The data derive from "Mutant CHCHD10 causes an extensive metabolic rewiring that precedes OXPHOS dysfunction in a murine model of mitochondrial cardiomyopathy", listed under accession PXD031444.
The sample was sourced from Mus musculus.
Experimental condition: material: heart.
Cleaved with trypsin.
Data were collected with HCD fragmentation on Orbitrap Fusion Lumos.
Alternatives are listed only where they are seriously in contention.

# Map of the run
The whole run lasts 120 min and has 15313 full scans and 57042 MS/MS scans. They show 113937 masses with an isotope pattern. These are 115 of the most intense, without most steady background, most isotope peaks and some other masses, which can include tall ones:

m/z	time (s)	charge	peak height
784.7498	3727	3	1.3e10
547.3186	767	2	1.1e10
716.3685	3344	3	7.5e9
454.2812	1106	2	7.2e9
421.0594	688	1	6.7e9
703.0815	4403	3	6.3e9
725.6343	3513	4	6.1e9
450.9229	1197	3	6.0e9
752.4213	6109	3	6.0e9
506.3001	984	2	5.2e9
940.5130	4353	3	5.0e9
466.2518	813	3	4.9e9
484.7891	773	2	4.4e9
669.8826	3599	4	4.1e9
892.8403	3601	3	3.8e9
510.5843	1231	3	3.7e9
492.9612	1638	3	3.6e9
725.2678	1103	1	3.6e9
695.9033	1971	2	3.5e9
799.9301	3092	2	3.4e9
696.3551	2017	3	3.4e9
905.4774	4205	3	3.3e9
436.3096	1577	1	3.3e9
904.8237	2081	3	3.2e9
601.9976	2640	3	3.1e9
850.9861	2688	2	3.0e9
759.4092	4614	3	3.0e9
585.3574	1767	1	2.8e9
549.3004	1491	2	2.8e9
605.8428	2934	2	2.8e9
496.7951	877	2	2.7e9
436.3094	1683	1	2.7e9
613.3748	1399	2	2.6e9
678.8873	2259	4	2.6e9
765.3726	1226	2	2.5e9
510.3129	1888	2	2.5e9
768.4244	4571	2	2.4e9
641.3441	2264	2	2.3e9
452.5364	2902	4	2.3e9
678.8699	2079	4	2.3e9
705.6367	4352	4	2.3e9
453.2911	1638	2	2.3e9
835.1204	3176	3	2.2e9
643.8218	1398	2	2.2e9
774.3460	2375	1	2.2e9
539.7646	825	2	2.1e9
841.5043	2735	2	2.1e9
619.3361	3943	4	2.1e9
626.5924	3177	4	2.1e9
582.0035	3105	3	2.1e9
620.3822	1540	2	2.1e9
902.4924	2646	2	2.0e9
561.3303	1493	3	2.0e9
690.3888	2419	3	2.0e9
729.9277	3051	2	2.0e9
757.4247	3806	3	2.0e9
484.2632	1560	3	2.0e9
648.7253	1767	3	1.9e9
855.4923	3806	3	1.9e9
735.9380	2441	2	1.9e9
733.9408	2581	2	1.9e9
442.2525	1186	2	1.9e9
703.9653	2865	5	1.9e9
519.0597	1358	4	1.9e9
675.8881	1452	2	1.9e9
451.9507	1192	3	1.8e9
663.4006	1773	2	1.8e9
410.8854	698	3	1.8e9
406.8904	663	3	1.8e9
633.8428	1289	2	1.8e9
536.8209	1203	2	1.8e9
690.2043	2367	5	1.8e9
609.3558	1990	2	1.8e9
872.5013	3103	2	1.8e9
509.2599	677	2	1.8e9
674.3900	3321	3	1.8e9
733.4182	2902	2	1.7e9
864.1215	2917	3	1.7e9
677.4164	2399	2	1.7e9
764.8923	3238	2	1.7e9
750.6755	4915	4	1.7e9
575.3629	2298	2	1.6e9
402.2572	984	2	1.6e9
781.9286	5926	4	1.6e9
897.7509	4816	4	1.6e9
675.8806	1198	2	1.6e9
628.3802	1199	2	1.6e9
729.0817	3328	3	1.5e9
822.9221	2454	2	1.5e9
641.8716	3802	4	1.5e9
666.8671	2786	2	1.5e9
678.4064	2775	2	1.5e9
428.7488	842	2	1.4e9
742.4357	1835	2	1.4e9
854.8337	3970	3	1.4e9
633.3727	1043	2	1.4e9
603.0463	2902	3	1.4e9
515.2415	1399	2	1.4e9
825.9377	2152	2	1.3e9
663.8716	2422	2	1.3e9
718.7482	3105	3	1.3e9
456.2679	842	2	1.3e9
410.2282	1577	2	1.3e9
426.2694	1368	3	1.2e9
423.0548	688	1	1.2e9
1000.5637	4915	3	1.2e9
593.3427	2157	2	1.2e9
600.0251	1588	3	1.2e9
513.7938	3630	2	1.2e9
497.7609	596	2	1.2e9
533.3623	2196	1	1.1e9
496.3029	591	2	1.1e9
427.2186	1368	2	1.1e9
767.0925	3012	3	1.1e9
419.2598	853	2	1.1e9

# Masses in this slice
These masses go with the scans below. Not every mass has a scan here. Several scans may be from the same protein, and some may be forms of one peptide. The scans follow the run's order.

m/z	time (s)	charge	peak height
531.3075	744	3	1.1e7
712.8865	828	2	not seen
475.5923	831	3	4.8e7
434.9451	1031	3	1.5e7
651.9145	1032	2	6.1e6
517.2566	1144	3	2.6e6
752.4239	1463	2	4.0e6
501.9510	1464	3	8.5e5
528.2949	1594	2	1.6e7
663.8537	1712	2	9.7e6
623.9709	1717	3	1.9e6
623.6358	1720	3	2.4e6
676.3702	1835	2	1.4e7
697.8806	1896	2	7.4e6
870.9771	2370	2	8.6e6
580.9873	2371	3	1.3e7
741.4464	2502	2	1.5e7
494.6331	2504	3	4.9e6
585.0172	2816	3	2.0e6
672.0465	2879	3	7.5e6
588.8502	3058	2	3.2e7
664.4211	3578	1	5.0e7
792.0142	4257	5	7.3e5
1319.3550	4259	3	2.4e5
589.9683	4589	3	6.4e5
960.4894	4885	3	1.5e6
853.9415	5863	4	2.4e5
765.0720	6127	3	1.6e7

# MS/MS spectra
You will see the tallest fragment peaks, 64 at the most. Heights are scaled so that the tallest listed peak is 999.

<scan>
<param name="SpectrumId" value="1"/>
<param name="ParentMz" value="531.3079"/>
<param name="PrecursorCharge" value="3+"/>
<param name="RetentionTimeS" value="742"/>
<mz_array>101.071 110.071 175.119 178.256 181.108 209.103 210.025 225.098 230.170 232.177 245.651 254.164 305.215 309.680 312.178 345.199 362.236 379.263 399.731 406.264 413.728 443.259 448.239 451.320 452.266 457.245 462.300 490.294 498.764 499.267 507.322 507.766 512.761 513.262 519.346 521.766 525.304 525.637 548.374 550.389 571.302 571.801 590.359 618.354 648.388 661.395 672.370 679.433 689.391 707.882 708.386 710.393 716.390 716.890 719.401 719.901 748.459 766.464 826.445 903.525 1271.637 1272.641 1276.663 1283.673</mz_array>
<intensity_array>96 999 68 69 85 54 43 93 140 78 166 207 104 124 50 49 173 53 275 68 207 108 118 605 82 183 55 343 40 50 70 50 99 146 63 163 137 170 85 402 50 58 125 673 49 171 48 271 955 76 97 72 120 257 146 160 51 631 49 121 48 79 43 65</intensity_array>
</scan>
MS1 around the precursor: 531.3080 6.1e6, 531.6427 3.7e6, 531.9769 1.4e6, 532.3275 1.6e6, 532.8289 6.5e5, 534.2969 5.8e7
Leading candidate: [TMTpro]-GQQAHSEVK[TMTpro]
How sure: very strong, 99%
Source protein: Obscurin (Obscn, A2AAJ9)
Ions assigned: {"110.07": "imm(H)", "689.39": "b4+", "618.35": "b3+", "766.46": "y4+", "451.32": "y1+", "550.39": "y2+", "490.29": "b2+", "679.43": "y3+", "413.73": "b5++", "457.25": "b6++", "362.24": "b1+", "661.40": "a4+", "525.64": "parent-NH3+++", "521.77": "b7++", "525.30": "parent-H2O+++", "590.36": "a3+", "903.53": "y5+", "448.24": "b6-H2O++", "443.26": "y5-H2O++", "305.22": "cleaved tag", "512.76": "b7-H2O++", "101.07": "imm(Q)", "225.10": "internal HS", "181.11": "internal AH-CO", "452.27": "y5++", "571.80": "b8++ iso1", "462.30": "a2+", "209.10": "internal AH", "748.46": "y4-H2O+", "571.30": "b8++", "826.45": "b5+", "672.37": "b4-NH3+"}

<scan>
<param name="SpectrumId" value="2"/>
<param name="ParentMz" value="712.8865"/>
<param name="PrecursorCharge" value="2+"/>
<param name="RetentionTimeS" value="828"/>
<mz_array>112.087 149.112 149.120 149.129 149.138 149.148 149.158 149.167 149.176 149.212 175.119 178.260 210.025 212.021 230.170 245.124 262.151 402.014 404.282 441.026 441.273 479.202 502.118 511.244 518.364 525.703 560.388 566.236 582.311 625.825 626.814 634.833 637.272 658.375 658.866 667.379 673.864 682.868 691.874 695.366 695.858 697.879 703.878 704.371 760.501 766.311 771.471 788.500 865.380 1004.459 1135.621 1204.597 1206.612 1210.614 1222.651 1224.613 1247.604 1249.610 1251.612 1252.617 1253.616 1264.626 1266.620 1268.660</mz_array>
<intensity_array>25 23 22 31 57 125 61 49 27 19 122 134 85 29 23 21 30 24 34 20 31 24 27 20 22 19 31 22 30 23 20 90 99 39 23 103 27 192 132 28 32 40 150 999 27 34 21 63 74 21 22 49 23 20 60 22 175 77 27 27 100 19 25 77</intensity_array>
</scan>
Leading candidate: [TMTpro]-VRVEASGC[Carbamidomethyl]SR
How sure: very strong, 99%
Source protein: Obscurin (Obscn, A2AAJ9)
Ions assigned: {"704.37": "parent-NH3++", "703.88": "parent-H2O++", "175.12": "y1+", "637.27": "y6+", "865.38": "y8+", "788.50": "b4+", "404.28": "b1+", "766.31": "y7+", "560.39": "b2+", "582.31": "b8++", "262.15": "y2+", "760.50": "a4+", "112.09": "imm(R-NH3)", "479.20": "y4+", "625.83": "b9++", "566.24": "y5+", "245.12": "y2-NH3+", "1004.46": "y9-NH3+", "771.47": "b4-NH3+", "511.24": "y9++"}

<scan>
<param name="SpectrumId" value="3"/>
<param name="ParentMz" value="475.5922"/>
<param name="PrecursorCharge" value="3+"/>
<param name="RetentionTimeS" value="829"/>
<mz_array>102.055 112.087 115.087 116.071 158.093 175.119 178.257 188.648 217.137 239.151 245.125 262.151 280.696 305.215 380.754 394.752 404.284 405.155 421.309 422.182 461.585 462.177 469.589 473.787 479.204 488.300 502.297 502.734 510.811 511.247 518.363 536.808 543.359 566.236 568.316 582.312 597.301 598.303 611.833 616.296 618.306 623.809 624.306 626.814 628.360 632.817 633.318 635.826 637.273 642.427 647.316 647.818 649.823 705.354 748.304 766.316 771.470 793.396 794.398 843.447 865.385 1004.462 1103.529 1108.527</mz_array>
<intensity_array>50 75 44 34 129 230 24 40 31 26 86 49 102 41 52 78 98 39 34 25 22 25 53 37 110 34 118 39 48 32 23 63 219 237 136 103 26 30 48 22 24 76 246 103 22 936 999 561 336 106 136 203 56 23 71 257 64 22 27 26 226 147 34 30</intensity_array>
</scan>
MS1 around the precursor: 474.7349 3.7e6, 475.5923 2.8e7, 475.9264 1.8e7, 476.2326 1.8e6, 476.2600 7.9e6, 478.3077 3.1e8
Same neutral mass as scan 2, at another charge and at about the same time. The peaks in common include that scan's y1+, y2+, y4+, y5+, y6+, y7+, y8+ and y9++.
Leading candidate: [TMTpro]-VRVEASGC[Carbamidomethyl]SR
How sure: very strong, 99%
Source protein: Obscurin (Obscn, A2AAJ9)
Ions assigned: {"637.27": "y6+", "766.32": "y7+", "566.24": "y5+", "175.12": "y1+", "865.39": "y8+", "543.36": "b2-NH3+", "1004.46": "y9-NH3+", "158.09": "y1-NH3+", "502.30": "b7++", "479.20": "y4+", "642.43": "b3-NH3+", "582.31": "b8++", "280.70": "b2++", "404.28": "b1+", "245.13": "y2-NH3+", "394.75": "b4++", "112.09": "imm(R-NH3)", "748.30": "y7-H2O+", "771.47": "b4-NH3+", "469.59": "parent-H2O+++", "102.06": "imm(E)", "262.15": "y2+", "305.22": "cleaved tag", "405.16": "y3-NH3+", "502.73": "y9-NH3++", "473.79": "b6++", "511.25": "y9++", "422.18": "y3+", "462.18": "y4-NH3+"}

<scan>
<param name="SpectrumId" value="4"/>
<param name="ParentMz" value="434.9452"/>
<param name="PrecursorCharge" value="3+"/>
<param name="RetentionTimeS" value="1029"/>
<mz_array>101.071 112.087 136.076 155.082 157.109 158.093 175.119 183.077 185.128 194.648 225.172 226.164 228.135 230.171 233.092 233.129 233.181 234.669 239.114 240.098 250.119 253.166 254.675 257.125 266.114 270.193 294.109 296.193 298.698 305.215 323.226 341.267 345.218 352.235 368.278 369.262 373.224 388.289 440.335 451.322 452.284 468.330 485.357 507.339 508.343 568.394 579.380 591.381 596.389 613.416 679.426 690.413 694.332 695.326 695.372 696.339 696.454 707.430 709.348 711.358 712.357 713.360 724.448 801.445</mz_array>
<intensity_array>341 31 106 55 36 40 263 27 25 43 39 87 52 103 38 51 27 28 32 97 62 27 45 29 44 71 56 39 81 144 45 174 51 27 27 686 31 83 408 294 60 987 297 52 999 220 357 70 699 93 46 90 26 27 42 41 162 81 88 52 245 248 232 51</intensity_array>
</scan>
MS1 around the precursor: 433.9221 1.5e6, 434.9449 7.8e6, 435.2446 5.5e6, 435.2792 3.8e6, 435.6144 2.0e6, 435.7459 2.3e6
Leading candidate: RLVVQQAGK[TMTpro]
How sure: very strong, 99%
Source protein: Obscurin (Obscn, A2AAJ9)
Ions assigned: {"508.34": "y2+", "468.33": "b4+", "596.39": "b5+", "369.26": "b3+", "440.34": "a4+", "579.38": "y3+", "101.07": "imm(Q)", "451.32": "y1+", "724.45": "b6+", "568.39": "a5+", "341.27": "a3+", "696.45": "a6+", "305.22": "cleaved tag", "690.41": "y4-NH3+", "226.16": "y1++", "298.70": "b5++", "270.19": "b2+", "228.14": "internal VQ", "345.22": "y7+++", "254.68": "y2++", "112.09": "imm(R-NH3)", "257.13": "internal QQ", "234.67": "b4++", "352.24": "b3-NH3+", "253.17": "b2-NH3+"}

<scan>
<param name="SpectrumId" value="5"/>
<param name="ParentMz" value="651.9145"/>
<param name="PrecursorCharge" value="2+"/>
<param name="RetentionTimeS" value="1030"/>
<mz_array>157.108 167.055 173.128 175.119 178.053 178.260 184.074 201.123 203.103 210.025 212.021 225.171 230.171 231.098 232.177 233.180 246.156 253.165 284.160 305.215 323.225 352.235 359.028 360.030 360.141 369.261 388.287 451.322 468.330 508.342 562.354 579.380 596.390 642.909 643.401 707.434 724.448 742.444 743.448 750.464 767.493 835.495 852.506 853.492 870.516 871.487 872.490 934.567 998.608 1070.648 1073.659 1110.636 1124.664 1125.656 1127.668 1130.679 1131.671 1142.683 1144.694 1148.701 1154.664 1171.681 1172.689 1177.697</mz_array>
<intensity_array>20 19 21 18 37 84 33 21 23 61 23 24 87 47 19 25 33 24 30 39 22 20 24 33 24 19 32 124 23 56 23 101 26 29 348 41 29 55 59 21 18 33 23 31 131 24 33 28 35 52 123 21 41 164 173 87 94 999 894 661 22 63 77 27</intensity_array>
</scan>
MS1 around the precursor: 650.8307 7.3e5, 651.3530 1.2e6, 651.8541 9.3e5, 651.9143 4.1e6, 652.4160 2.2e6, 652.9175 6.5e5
Same neutral mass as scan 4, at another charge and at about the same time. The peaks in common include that scan's b3+, b4+, b5+, b6+, y1+, y2+ and y3+.
Leading candidate: RLVVQQAGK[TMTpro]
How sure: strong, 90%
Source protein: Obscurin (Obscn, A2AAJ9)
Ions assigned: {"643.40": "parent-NH3++", "451.32": "y1+", "579.38": "y3+", "508.34": "y2+", "707.43": "y4+", "305.22": "cleaved tag", "835.50": "y5+", "724.45": "b6+", "642.91": "parent-H2O++", "934.57": "y6+", "596.39": "b5+", "253.17": "b2-NH3+", "468.33": "b4+", "562.35": "y3-NH3+", "852.51": "b8+", "352.24": "b3-NH3+", "369.26": "b3+"}

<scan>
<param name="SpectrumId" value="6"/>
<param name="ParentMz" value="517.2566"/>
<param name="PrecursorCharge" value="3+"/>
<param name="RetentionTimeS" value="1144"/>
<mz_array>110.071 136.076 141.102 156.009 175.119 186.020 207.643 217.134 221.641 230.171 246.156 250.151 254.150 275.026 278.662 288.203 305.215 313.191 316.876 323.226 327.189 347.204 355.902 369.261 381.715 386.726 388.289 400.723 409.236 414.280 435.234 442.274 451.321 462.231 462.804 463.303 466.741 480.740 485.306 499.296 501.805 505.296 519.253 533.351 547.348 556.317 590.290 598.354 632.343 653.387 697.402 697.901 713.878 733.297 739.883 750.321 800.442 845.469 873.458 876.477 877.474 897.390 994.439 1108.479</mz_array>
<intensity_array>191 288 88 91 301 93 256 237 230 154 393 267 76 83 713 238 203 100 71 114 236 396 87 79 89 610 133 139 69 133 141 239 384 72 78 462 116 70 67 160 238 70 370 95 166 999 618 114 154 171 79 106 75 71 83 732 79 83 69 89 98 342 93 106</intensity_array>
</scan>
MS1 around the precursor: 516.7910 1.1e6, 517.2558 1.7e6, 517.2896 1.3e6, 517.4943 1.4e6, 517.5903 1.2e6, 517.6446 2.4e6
Leading candidate: [TMTpro]-HGGPFC[Carbamidomethyl]AGDATR
How sure: very strong, 99%
Source protein: Properdin (Cfp, P11680)
Ions assigned: {"556.32": "b3+", "750.32": "y7+", "278.66": "b3++", "590.29": "y6+", "347.20": "y3+", "519.25": "y5+", "897.39": "y8+", "175.12": "y1+", "250.15": "b2++", "442.27": "b1+", "327.19": "b4++", "221.64": "b1++", "305.22": "cleaved tag", "110.07": "imm(H)", "499.30": "b2+", "400.72": "b5++", "414.28": "a1+", "1108.48": "y11+", "994.44": "y9+", "800.44": "b5+", "462.23": "y4+", "733.30": "y7-NH3+", "480.74": "b6++"}

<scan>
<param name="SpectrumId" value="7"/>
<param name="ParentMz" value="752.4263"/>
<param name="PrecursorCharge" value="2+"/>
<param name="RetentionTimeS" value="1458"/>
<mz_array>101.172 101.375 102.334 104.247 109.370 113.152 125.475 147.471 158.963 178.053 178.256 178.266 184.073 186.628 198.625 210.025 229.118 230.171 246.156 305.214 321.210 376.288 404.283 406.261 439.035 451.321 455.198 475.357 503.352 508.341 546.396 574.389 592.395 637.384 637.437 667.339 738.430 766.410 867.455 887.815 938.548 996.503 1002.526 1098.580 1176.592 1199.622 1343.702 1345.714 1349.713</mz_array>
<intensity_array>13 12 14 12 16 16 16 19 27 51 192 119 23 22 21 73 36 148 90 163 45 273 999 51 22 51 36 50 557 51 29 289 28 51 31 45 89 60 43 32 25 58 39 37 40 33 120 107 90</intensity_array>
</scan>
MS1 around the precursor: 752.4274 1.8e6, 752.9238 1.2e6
Leading candidate: [TMTpro]-TC[Carbamidomethyl]TVTEGK[TMTpro]
How sure: strong, 90%
Source protein: Obscurin (Obscn, A2AAJ9)
Ions assigned: {"305.21": "cleaved tag", "738.43": "y4+", "766.41": "b4+", "996.50": "b6+", "637.38": "y3+", "451.32": "y1+", "406.26": "b1+", "508.34": "y2+", "667.34": "b3+", "867.46": "b5+", "1098.58": "y7+", "938.55": "y6+"}

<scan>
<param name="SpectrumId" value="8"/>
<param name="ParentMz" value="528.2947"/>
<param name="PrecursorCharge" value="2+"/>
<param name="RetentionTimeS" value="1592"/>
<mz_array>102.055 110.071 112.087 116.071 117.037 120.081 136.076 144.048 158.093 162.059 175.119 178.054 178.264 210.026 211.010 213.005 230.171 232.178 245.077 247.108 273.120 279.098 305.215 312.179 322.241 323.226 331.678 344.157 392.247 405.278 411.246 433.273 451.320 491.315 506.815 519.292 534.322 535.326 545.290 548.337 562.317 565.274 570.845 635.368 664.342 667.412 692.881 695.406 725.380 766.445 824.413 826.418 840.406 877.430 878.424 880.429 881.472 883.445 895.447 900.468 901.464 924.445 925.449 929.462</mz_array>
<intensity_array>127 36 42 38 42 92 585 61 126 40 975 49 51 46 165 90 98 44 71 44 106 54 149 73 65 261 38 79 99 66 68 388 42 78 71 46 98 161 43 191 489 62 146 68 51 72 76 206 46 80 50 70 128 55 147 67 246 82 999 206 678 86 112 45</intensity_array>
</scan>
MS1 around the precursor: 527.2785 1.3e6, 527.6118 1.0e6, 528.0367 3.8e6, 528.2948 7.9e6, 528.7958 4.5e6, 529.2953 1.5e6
Leading candidate: [TMTpro]-SVGFADR
How sure: very strong, 99%
Source protein: Obscurin (Obscn, A2AAJ9)
Ions assigned: {"175.12": "y1+", "881.47": "b6+", "695.41": "b4+", "548.34": "b3+", "305.22": "cleaved tag", "158.09": "y1-NH3+", "273.12": "y2-NH3+", "392.25": "b1+", "120.08": "imm(F)", "766.45": "b5+", "344.16": "y3-NH3+", "491.32": "b2+", "667.41": "a4+", "565.27": "y5+", "664.34": "y6+", "519.29": "parent-H2O++", "112.09": "imm(R-NH3)"}

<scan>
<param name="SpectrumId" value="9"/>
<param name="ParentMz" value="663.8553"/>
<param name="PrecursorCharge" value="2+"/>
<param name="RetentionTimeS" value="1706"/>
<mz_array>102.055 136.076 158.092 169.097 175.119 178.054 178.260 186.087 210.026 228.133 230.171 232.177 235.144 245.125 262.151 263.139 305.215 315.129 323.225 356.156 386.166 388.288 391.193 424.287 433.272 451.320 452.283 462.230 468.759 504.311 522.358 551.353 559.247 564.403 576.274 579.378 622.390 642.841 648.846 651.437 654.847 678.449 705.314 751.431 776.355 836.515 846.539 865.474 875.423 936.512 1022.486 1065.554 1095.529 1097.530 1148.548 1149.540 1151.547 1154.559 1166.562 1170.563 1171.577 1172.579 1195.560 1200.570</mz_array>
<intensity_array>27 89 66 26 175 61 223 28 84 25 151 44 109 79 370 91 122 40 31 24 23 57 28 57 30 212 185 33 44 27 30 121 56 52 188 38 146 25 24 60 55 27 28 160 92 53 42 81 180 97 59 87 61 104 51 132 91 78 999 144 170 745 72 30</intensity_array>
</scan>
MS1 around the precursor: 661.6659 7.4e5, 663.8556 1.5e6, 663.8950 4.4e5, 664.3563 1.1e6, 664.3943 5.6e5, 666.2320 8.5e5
Leading candidate: [TMTpro]-FVAENAESR
How sure: very strong, 99%
Source protein: Obscurin (Obscn, A2AAJ9)
Ions assigned: {"262.15": "y2+", "576.27": "y5+", "452.28": "b1+", "875.42": "y8+", "175.12": "y1+", "751.43": "b4+", "622.39": "b3+", "305.22": "cleaved tag", "551.35": "b2+", "936.51": "b6+", "776.36": "y7+", "1065.55": "b7+", "865.47": "b5+", "245.13": "y2-NH3+", "158.09": "y1-NH3+", "424.29": "a1+", "559.25": "y5-NH3+", "654.85": "parent-H2O++", "315.13": "internal AEN", "462.23": "y4+", "391.19": "y3+", "705.31": "y6+", "102.06": "imm(E)", "386.17": "internal AENA"}

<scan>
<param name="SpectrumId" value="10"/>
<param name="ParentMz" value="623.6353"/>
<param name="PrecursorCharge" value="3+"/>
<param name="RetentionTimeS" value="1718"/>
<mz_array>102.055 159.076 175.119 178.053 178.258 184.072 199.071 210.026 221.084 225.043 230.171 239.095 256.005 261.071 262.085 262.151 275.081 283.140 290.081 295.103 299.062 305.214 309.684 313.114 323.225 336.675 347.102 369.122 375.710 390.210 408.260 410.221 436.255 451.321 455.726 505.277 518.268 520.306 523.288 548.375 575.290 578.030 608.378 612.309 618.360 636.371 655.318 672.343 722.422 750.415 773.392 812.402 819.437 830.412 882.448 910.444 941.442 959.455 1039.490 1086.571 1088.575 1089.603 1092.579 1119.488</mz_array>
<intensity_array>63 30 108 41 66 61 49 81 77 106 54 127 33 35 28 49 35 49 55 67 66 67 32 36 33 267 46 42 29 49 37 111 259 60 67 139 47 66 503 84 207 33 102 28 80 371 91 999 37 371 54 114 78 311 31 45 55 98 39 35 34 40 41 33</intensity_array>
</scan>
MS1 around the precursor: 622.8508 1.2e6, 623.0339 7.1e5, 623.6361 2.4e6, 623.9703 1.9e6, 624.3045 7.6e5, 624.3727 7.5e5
Leading candidate: [TMTpro]-MSINC[Carbamidomethyl]EGTPGQQSR
How sure: very strong, 99%
Source protein: Properdin (Cfp, P11680)
Ions assigned: {"672.34": "y6+", "523.29": "b2+", "636.37": "b3+", "750.42": "b4+", "830.41": "y8+", "336.68": "y6++", "436.26": "b1+", "575.29": "y5+", "505.28": "b2-H2O+", "812.40": "y8-H2O+", "175.12": "y1+", "608.38": "a3+", "959.46": "y9+", "655.32": "y6-NH3+", "618.36": "b3-H2O+", "305.21": "cleaved tag", "102.06": "imm(E)", "290.08": "internal C[Carbamidomethyl]E", "941.44": "y9-H2O+", "773.39": "y7+", "283.14": "internal PGQ", "390.21": "y3+", "262.15": "y2+", "518.27": "y4+", "347.10": "internal C[Carbamidomethyl]EG", "910.44": "b5+", "1039.49": "b6+", "722.42": "a4+", "408.26": "a1+", "275.08": "internal NC[Carbamidomethyl]", "1119.49": "y10+", "882.45": "a5+", "159.08": "internal GT", "262.09": "internal C[Carbamidomethyl]E-CO"}

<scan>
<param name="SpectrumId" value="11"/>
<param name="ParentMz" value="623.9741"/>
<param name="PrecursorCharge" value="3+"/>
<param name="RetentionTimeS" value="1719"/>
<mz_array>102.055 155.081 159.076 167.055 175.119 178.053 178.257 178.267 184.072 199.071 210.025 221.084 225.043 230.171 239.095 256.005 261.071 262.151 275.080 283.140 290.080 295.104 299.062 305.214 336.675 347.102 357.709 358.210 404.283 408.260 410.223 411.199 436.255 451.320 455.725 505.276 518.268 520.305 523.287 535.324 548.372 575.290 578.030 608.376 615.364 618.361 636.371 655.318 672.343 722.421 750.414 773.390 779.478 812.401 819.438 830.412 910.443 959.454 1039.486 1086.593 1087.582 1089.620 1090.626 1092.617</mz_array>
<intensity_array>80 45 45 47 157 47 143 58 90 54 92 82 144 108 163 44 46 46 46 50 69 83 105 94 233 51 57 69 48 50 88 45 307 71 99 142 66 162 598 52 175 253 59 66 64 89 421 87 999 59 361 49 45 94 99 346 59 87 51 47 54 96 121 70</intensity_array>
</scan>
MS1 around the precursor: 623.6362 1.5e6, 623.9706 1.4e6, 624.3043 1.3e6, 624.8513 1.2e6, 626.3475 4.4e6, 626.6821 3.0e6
Leading candidate: [TMTpro]-MSINC[Carbamidomethyl]EGTPGQQSR selected as M+1
How sure: very strong, 99%
Source protein: Properdin (Cfp, P11680)
Ions assigned: {"672.34": "y6+", "523.29": "b2+", "636.37": "b3+", "750.41": "b4+", "830.41": "y8+", "436.26": "b1+", "575.29": "y5+", "336.68": "y6++", "175.12": "y1+", "505.28": "b2-H2O+", "305.21": "cleaved tag", "812.40": "y8-H2O+", "618.36": "b3-H2O+", "655.32": "y6-NH3+", "959.45": "y9+", "102.06": "imm(E)", "290.08": "internal C[Carbamidomethyl]E", "518.27": "y4+", "608.38": "a3+", "722.42": "a4+", "910.44": "b5+", "1039.49": "b6+", "347.10": "internal C[Carbamidomethyl]EG", "283.14": "internal PGQ", "408.26": "a1+", "773.39": "y7+", "275.08": "internal NC[Carbamidomethyl]", "262.15": "y2+", "159.08": "internal GT", "155.08": "internal PG", "411.20": "internal PGQQ"}

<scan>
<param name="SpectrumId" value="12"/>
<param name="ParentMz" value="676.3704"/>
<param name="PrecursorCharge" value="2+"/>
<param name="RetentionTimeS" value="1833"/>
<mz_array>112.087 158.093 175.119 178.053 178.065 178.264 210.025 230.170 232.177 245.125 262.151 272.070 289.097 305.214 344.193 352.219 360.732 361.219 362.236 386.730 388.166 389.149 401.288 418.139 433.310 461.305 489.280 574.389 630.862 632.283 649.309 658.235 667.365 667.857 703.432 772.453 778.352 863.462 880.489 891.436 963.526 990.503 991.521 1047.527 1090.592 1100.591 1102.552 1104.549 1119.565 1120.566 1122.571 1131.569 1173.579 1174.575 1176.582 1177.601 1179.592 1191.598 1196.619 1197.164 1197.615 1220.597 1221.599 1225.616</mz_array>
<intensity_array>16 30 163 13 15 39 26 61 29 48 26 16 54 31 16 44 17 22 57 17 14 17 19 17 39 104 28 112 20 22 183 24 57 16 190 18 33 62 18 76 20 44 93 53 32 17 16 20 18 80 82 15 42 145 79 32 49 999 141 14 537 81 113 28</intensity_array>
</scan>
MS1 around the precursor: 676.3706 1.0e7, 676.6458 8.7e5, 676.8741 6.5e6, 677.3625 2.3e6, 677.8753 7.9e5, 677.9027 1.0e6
Leading candidate: [TMTpro]-GVLEC[Carbamidomethyl]QVSR
How sure: very strong, 99%
Source protein: Obscurin (Obscn, A2AAJ9)
Ions assigned: {"703.43": "b4+", "649.31": "y5+", "175.12": "y1+", "574.39": "b3+", "461.31": "b2+", "991.52": "b6+", "891.44": "y7+", "863.46": "b5+", "667.37": "parent-H2O++", "362.24": "b1+", "245.13": "y2-NH3+", "990.50": "y8+", "433.31": "a2+", "778.35": "y6+", "1090.59": "b7+", "305.21": "cleaved tag", "158.09": "y1-NH3+", "489.28": "y4+", "262.15": "y2+", "632.28": "y5-NH3+", "361.22": "y3+", "963.53": "a6+", "418.14": "internal EC[Carbamidomethyl]Q", "344.19": "y3-NH3+", "667.86": "parent-NH3++", "112.09": "imm(R-NH3)", "388.17": "internal C[Carbamidomethyl]QV"}

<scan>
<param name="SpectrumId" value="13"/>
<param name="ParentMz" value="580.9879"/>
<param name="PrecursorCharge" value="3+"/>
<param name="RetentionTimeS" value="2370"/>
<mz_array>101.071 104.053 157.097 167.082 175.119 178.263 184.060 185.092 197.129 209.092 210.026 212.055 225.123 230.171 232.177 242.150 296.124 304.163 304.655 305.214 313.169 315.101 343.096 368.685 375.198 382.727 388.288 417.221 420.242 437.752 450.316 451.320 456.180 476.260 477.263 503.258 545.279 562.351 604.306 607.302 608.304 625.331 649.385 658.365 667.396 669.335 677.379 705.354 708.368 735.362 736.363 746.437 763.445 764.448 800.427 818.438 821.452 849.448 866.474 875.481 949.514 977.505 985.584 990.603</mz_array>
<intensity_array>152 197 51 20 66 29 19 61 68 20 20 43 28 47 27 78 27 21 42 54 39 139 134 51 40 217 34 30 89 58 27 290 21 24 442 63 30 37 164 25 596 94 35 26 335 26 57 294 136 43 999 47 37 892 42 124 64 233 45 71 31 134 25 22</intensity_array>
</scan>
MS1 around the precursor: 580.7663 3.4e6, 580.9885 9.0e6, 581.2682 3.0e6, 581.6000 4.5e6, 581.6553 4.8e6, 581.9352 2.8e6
Leading candidate: [TMTpro]-DGMQLQPSEK[TMTpro]
How sure: very strong, 99%
Source protein: Obscurin (Obscn, A2AAJ9)
Ions assigned: {"736.36": "b4+", "764.45": "y4+", "608.30": "b3+", "477.26": "b2+", "667.40": "y3+", "451.32": "y1+", "849.45": "b5+", "382.73": "y4++", "104.05": "imm(M)", "101.07": "imm(Q)", "708.37": "a4+", "977.51": "b6+", "420.24": "b1+", "242.15": "internal QL", "875.48": "y5-NH3+", "821.45": "a5+", "185.09": "internal PS", "437.75": "y5-H2O++", "305.21": "cleaved tag", "157.10": "internal PS-CO", "746.44": "y4-H2O+", "562.35": "y2-H2O+", "649.39": "y3-H2O+", "949.51": "a6+", "167.08": "internal PS-H2O"}

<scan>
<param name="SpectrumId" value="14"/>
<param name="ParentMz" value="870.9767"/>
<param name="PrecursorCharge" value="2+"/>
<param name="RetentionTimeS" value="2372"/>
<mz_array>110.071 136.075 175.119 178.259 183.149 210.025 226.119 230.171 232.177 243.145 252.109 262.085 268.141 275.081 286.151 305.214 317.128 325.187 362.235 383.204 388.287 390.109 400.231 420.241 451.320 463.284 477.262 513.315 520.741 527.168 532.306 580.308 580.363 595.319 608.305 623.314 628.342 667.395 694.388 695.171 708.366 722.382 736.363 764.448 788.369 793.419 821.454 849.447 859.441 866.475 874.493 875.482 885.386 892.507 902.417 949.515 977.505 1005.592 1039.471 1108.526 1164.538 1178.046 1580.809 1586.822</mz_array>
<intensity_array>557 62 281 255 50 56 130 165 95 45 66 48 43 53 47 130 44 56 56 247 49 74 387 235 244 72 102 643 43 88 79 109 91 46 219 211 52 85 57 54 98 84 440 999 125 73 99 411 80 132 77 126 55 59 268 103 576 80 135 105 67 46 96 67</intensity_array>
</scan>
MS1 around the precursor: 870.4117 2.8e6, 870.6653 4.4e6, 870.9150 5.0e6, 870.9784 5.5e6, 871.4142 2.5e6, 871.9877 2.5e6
The same neutral mass as scan 13, at another charge and at about the same time. Shared peaks include that scan's b2+, b3+, b4+, b5+, b6+, y1+, y3+ and y4+.
Leading candidate: [TMTpro]-DGMQLQPSEK[TMTpro]
How sure: very strong, 99%
Source protein: Obscurin (Obscn, A2AAJ9)
Ions assigned: {"764.45": "y4+", "977.51": "b6+", "736.36": "b4+", "849.45": "b5+", "451.32": "y1+", "420.24": "b1+", "608.31": "b3+", "305.21": "cleaved tag", "875.48": "y5-NH3+", "580.31": "a3+", "949.52": "a6+", "477.26": "b2+", "821.45": "a5+", "708.37": "a4+", "580.36": "y2+", "667.40": "y3+", "1005.59": "y6+", "874.49": "y5-H2O+", "892.51": "y5+", "317.13": "internal GMQ"}
Likely interfering peptide: [TMTpro]-GTC[Carbamidomethyl]VAAEDQRPINYC[Carbamidomethyl]ETGLHNC[Carbamidomethyl]DIPQR (4+, m/z 870.41): y1+ 175.12, y3+ 400.23, b2+ 463.28, y4+ 513.32, b3+ 623.31, y5+ 628.34, b4+ 722.38, y6+ 788.37, b5+ 793.42, y7+ 902.42, y8+ 1039.47, b8+ 1108.53

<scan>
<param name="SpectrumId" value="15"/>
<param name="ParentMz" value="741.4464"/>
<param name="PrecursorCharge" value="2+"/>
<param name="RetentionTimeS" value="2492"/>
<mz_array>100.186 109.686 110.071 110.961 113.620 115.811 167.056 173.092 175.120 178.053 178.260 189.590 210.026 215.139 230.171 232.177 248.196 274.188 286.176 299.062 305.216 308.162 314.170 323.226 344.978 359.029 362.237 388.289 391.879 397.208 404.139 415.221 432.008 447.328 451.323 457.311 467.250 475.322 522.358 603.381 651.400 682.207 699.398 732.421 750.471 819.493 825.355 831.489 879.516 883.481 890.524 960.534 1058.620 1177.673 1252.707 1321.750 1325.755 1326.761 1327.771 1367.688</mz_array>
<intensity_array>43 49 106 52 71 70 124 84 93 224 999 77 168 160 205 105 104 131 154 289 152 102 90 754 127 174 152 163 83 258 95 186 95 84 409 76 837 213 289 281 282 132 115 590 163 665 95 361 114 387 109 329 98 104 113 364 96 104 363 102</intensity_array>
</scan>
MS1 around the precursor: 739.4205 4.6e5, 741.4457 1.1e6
Leading candidate: [TMTpro]-GLQEVEAK[TMTpro]
How sure: very strong, 99%
Source protein: Obscurin (Obscn, A2AAJ9)
Ions assigned: {"732.42": "b4+", "451.32": "y1+", "831.49": "b5+", "960.53": "b6+", "522.36": "y2+", "651.40": "y3+", "603.38": "b3+", "475.32": "b2+", "750.47": "y4+", "362.24": "b1+", "305.22": "cleaved tag", "879.52": "y5+", "447.33": "a2+", "457.31": "b2-H2O+"}

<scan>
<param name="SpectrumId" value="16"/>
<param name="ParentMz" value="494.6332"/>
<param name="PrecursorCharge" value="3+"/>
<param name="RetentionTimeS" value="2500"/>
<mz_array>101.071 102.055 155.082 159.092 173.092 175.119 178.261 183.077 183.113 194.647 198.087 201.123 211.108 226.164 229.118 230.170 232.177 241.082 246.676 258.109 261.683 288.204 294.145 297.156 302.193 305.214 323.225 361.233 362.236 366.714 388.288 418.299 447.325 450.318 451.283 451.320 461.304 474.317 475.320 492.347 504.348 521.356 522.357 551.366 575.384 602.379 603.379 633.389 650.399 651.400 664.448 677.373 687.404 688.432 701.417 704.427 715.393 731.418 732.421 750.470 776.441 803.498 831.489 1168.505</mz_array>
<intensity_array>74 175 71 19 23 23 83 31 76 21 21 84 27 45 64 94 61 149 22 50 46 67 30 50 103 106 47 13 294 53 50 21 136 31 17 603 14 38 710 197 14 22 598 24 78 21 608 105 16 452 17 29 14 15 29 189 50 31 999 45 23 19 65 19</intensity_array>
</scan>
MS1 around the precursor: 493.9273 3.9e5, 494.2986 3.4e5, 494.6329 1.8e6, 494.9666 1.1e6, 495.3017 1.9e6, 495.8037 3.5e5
Same neutral mass as scan 15, in a different charge state and at about the same time. The peaks in common include scan 15's b2+, b3+, b4+, b5+, y1+, y2+, y3+ and y4+.
Leading candidate: [TMTpro]-GLQEVEAK[TMTpro]
How sure: very strong, 99%
Source protein: Obscurin (Obscn, A2AAJ9)
Ions assigned: {"732.42": "b4+", "475.32": "b2+", "603.38": "b3+", "451.32": "y1+", "522.36": "y2+", "651.40": "y3+", "362.24": "b1+", "704.43": "a4+", "102.06": "imm(E)", "447.33": "a2+", "305.21": "cleaved tag", "633.39": "y3-H2O+", "201.12": "internal EV-CO", "575.38": "a3+", "101.07": "imm(Q)", "831.49": "b5+", "229.12": "internal EV", "715.39": "b4-NH3+", "258.11": "internal QE", "261.68": "y2++", "750.47": "y4+", "226.16": "y1++", "211.11": "internal EV-H2O", "803.50": "a5+", "504.35": "y2-H2O+"}

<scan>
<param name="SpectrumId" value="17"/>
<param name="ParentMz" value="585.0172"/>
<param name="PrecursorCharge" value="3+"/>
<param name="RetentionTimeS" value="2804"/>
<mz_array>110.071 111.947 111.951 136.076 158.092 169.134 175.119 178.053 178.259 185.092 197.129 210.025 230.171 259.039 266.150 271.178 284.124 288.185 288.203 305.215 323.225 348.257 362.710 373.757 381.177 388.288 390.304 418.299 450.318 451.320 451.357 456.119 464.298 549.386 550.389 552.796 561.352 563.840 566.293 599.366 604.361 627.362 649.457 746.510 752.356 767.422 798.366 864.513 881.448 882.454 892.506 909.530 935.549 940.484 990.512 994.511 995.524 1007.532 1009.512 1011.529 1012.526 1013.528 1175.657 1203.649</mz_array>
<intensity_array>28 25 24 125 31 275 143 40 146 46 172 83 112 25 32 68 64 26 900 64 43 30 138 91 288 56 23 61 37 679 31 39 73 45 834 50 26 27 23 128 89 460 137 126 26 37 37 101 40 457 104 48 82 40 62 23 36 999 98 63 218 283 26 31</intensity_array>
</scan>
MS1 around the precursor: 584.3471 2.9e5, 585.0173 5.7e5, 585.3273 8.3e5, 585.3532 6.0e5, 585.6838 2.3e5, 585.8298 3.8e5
Leading candidate: RPPLYPPADPVVK[TMTpro]
How sure: very strong, 99%
Source protein: Obscurin (Obscn, A2AAJ9)
Ions assigned: {"1007.53": "b9+", "550.39": "y2+", "451.32": "y1+", "627.36": "b5+", "381.18": "internal PPAD", "169.13": "internal PV-CO", "197.13": "internal PV", "362.71": "b6++", "649.46": "y3+", "599.37": "a5+", "746.51": "y4+", "136.08": "imm(Y)", "892.51": "b8+", "864.51": "a8+", "373.76": "y4++", "464.30": "b4+", "284.12": "internal PAD", "305.22": "cleaved tag", "990.51": "b9-NH3+", "552.80": "b10++", "266.15": "internal PPA", "1203.65": "b11+", "563.84": "y8++", "1175.66": "a11+"}

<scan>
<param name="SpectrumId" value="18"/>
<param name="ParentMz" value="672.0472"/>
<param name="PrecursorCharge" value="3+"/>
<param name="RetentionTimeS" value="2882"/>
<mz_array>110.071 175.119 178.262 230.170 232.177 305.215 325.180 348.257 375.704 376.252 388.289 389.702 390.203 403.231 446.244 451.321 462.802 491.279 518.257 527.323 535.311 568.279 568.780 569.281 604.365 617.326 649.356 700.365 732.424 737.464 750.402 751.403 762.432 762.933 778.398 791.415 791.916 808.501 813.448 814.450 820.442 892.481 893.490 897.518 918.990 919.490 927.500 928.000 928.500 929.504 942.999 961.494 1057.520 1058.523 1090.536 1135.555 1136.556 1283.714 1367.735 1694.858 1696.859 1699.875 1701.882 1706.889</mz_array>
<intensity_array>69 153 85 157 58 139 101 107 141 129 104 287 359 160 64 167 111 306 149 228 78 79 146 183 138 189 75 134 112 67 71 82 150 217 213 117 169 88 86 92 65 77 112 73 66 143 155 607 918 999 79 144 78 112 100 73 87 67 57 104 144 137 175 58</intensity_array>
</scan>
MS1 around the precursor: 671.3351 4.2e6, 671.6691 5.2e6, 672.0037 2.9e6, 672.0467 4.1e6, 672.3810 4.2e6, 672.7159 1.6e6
Leading candidate: [TMTpro]-ADLQNDEVAFRK[TMTpro]
How sure: very strong, 99%
Source protein: Small ribosomal subunit protein eS1 (Rps3a, P97351)
Ions assigned: {"491.28": "b2+", "527.32": "y6++", "762.93": "y10++ iso1", "451.32": "y1+", "762.43": "y10++", "961.49": "b6+", "305.22": "cleaved tag", "604.37": "b3+", "376.25": "b1+", "732.42": "b4+", "462.80": "y5++", "348.26": "a1+", "1090.54": "b7+", "808.50": "y4-NH3+", "737.46": "y3-NH3+"}

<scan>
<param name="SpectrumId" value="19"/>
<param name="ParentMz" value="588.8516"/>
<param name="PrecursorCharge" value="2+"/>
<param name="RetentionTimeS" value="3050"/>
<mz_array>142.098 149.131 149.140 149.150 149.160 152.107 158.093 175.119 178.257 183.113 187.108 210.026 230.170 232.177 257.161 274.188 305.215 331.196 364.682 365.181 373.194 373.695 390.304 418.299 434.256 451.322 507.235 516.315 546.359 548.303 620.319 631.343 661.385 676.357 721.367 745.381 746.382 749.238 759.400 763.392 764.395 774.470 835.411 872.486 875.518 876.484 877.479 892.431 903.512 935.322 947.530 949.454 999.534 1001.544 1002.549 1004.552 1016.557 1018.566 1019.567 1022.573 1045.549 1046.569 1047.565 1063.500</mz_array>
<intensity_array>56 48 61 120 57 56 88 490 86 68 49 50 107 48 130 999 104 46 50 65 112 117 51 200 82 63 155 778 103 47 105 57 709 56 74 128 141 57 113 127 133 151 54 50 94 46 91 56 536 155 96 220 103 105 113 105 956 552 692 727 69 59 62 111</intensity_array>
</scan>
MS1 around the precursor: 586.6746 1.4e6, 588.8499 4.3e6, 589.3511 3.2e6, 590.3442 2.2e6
Leading candidate: [TMTpro]-LQDLEVR
How sure: very strong, 99%
Source protein: Obscurin (Obscn, A2AAJ9)
Ions assigned: {"274.19": "y2+", "516.32": "y4+", "661.39": "b3+", "903.51": "b5+", "175.12": "y1+", "418.30": "b1+", "774.47": "b4+", "257.16": "y2-NH3+", "759.40": "y6+", "305.22": "cleaved tag", "546.36": "b2+", "875.52": "a5+", "158.09": "y1-NH3+", "631.34": "y5+", "390.30": "a1+"}

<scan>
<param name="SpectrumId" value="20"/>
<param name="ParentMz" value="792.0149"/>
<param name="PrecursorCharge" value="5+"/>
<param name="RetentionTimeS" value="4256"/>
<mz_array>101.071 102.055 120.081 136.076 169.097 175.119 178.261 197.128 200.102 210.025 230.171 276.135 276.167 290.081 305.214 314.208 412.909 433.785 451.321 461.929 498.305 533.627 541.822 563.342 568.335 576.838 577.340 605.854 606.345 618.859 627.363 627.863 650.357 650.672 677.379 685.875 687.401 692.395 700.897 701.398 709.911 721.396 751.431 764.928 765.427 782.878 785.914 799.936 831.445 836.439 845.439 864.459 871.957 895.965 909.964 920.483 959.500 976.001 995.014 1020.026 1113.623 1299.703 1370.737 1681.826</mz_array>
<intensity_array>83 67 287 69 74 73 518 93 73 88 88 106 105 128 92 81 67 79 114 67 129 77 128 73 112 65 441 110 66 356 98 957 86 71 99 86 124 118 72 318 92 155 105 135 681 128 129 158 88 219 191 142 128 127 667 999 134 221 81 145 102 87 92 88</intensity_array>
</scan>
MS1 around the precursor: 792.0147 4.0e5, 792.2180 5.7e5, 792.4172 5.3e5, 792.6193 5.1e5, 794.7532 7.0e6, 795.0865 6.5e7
Leading candidate: [TMTpro]-EK[TMTpro]ESATFQC[Carbamidomethyl]EVAQPATEAAWFK[TMTpro]EETR
How sure: very strong, 99%
Source protein: Obscurin (Obscn, A2AAJ9)
Ions assigned: {"920.48": "y13++", "627.86": "b6++", "765.43": "b8++", "909.96": "b10++", "577.34": "b5++", "618.86": "b6-H2O++", "701.40": "b7++", "120.08": "imm(F)", "976.00": "y14-NH3++", "836.44": "y11++", "845.44": "b9++", "721.40": "y9++", "1020.03": "y15++", "959.50": "b11++", "498.31": "b3++", "785.91": "y10++", "871.96": "y12++", "290.08": "internal C[Carbamidomethyl]E", "541.82": "b4++", "692.40": "b7-H2O++", "568.34": "b5-H2O++", "276.14": "internal FQ", "276.17": "y2+", "1113.62": "y6+", "305.21": "cleaved tag", "1370.74": "y8+", "1299.70": "y7+", "650.36": "y7++", "685.88": "y8++", "101.07": "imm(Q)", "995.01": "b12++", "433.79": "b2++", "169.10": "internal PA", "175.12": "y1+", "200.10": "internal AQ", "102.06": "imm(E)"}

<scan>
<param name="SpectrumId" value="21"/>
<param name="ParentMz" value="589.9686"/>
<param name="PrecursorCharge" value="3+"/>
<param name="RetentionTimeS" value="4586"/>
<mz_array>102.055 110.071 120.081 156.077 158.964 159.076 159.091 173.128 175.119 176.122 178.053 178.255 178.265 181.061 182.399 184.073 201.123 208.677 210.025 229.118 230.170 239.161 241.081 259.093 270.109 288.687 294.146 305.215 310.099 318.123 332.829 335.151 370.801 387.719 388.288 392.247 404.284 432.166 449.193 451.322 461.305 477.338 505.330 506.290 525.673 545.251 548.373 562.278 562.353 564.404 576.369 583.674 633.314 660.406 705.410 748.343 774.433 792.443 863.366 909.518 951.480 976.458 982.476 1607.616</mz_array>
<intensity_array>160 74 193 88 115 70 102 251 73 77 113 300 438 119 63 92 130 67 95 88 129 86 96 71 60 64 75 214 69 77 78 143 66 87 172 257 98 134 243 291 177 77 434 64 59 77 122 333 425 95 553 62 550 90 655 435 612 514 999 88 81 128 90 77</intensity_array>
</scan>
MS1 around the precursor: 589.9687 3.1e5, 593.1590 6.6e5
Leading candidate: [TMTpro]-SLAESIDDALNC[Carbamidomethyl]R
How sure: very strong, 99%
Source protein: IQ motif and SEC7 domain-containing protein 1 (Iqsec1, Q8R0S2)
Ions assigned: {"863.37": "y7+", "705.41": "b4+", "774.43": "b5-H2O+", "576.37": "b3+", "633.31": "y5+", "792.44": "b5+", "748.34": "y6+", "505.33": "b2+", "562.28": "y4+", "392.25": "b1+", "173.13": "internal SI-CO", "449.19": "y3+", "305.22": "cleaved tag", "102.06": "imm(E)", "335.15": "y2+", "432.17": "y3-NH3+", "201.12": "internal SI", "976.46": "y8+", "548.37": "a3+", "229.12": "internal ID", "545.25": "y4-NH3+", "318.12": "y2-NH3+", "477.34": "a2+", "175.12": "y1+"}

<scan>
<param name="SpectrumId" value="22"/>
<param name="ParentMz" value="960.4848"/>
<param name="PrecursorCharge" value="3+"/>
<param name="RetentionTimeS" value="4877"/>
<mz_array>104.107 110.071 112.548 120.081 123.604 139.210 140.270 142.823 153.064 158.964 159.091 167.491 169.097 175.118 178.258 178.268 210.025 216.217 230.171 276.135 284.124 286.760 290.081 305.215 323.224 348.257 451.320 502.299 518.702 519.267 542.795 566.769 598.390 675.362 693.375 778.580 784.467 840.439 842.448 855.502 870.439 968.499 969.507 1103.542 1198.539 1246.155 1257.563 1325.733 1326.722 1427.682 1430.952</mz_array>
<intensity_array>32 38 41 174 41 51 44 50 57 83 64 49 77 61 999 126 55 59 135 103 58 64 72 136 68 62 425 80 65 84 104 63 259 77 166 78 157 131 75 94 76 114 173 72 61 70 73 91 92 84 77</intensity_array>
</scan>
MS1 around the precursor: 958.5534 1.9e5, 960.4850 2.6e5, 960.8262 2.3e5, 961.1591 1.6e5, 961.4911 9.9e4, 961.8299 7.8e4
Leading candidate: [TMTpro]-ESATFQC[Carbamidomethyl]EVAQPATEAAWFK[TMTpro]
How sure: strong, 90%
Source protein: Obscurin (Obscn, A2AAJ9)
Ions assigned: {"451.32": "y1+", "598.39": "y2+", "120.08": "imm(F)", "693.38": "b4+", "784.47": "y3+", "305.22": "cleaved tag", "840.44": "b5+", "968.50": "b6+", "855.50": "y4+", "1427.68": "b10+", "675.36": "b4-H2O+", "1257.56": "b8+", "159.09": "imm(W)"}

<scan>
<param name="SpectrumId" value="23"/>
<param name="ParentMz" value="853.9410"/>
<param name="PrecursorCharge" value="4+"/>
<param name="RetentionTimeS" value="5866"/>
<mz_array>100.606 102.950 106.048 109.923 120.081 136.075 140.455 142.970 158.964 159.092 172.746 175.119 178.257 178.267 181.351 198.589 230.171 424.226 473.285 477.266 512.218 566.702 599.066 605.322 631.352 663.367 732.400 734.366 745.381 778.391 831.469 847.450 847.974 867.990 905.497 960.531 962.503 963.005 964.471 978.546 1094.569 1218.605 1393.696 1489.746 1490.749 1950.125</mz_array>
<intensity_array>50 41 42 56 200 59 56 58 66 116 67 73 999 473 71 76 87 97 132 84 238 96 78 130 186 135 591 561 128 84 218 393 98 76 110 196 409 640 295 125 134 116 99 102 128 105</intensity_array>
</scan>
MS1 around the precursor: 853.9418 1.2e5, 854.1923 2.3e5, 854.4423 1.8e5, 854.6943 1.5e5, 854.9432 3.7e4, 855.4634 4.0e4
Leading candidate: [TMTpro]-GDGAELIWDK[TMTpro]DDPPAMDFVTSAANLR
How sure: strong, 90%
Source protein: SUMO-activating enzyme subunit 2 (Uba2, Q9Z1F9)
Ions assigned: {"963.01": "b12++ iso1", "732.40": "y7+", "734.37": "b5+", "962.50": "b12++", "847.45": "b6+", "512.22": "internal PPAMD", "831.47": "y8+", "120.08": "imm(F)", "960.53": "b7+", "631.35": "y6+", "663.37": "internal DK[TMTpro]D", "473.29": "y4+", "605.32": "b4+", "745.38": "y14++", "1490.75": "y14+ iso1", "978.55": "y9+", "1218.61": "y19-NH3++", "159.09": "imm(W)", "1489.75": "y14+", "778.39": "internal DK[TMTpro]DD", "477.27": "b2+", "175.12": "y1+"}

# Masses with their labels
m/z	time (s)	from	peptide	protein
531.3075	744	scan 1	[TMTpro]-GQQAHSEVK[TMTpro]	Obscn
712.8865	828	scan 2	[TMTpro]-VRVEASGC[Carbamidomethyl]SR	Obscn
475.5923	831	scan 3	[TMTpro]-VRVEASGC[Carbamidomethyl]SR	Obscn
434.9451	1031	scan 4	RLVVQQAGK[TMTpro]	Obscn
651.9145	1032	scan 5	RLVVQQAGK[TMTpro]	Obscn
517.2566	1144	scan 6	[TMTpro]-HGGPFC[Carbamidomethyl]AGDATR	Cfp
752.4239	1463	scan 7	[TMTpro]-TC[Carbamidomethyl]TVTEGK[TMTpro]	Obscn
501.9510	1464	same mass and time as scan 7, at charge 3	[TMTpro]-TC[Carbamidomethyl]TVTEGK[TMTpro]	Obscn
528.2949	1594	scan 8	[TMTpro]-SVGFADR	Obscn
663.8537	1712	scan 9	[TMTpro]-FVAENAESR	Obscn
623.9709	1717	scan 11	[TMTpro]-MSINC[Carbamidomethyl]EGTPGQQSR selected as M+1	Cfp
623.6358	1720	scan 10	[TMTpro]-MSINC[Carbamidomethyl]EGTPGQQSR	Cfp
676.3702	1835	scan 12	[TMTpro]-GVLEC[Carbamidomethyl]QVSR	Obscn
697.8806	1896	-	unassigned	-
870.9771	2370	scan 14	[TMTpro]-DGMQLQPSEK[TMTpro]	Obscn
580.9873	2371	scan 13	[TMTpro]-DGMQLQPSEK[TMTpro]	Obscn
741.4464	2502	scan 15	[TMTpro]-GLQEVEAK[TMTpro]	Obscn
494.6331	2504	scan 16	[TMTpro]-GLQEVEAK[TMTpro]	Obscn
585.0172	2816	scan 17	RPPLYPPADPVVK[TMTpro]	Obscn
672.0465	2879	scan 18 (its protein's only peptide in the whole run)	[TMTpro]-ADLQNDEVAFRK[TMTpro]	Rps3a (rests on one peptide)
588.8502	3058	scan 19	[TMTpro]-LQDLEVR	Obscn
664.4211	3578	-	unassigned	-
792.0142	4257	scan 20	[TMTpro]-EK[TMTpro]ESATFQC[Carbamidomethyl]EVAQPATEAAWFK[TMTpro]EETR	Obscn
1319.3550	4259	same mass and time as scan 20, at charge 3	[TMTpro]-EK[TMTpro]ESATFQC[Carbamidomethyl]EVAQPATEAAWFK[TMTpro]EETR	Obscn
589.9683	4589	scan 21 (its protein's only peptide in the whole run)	[TMTpro]-SLAESIDDALNC[Carbamidomethyl]R	Iqsec1 (rests on one peptide)
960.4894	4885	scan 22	[TMTpro]-ESATFQC[Carbamidomethyl]EVAQPATEAAWFK[TMTpro]	Obscn
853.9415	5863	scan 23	[TMTpro]-GDGAELIWDK[TMTpro]DDPPAMDFVTSAANLR	Uba2
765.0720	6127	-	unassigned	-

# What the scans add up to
- Scans 1, 2, 3, 4, 5, 7, 8, 9, 12, 13, 14, 15, 16, 17, 19, 20 and 22: 13 peptides of Obscurin (Obscn, A2AAJ9). These scans cover residues 244-251, 337-369, 508-520, 866-874, 919-927, 1461-1470, 2367-2376, 2481-2487, 2515-2522, 2704-2712 and 2739-2747 of its 8886 residues.
- Scans 6, 10 and 11: 2 peptides of Properdin (Cfp, P11680). These scans cover residues 287-298 and 328-341 of its 464 residues.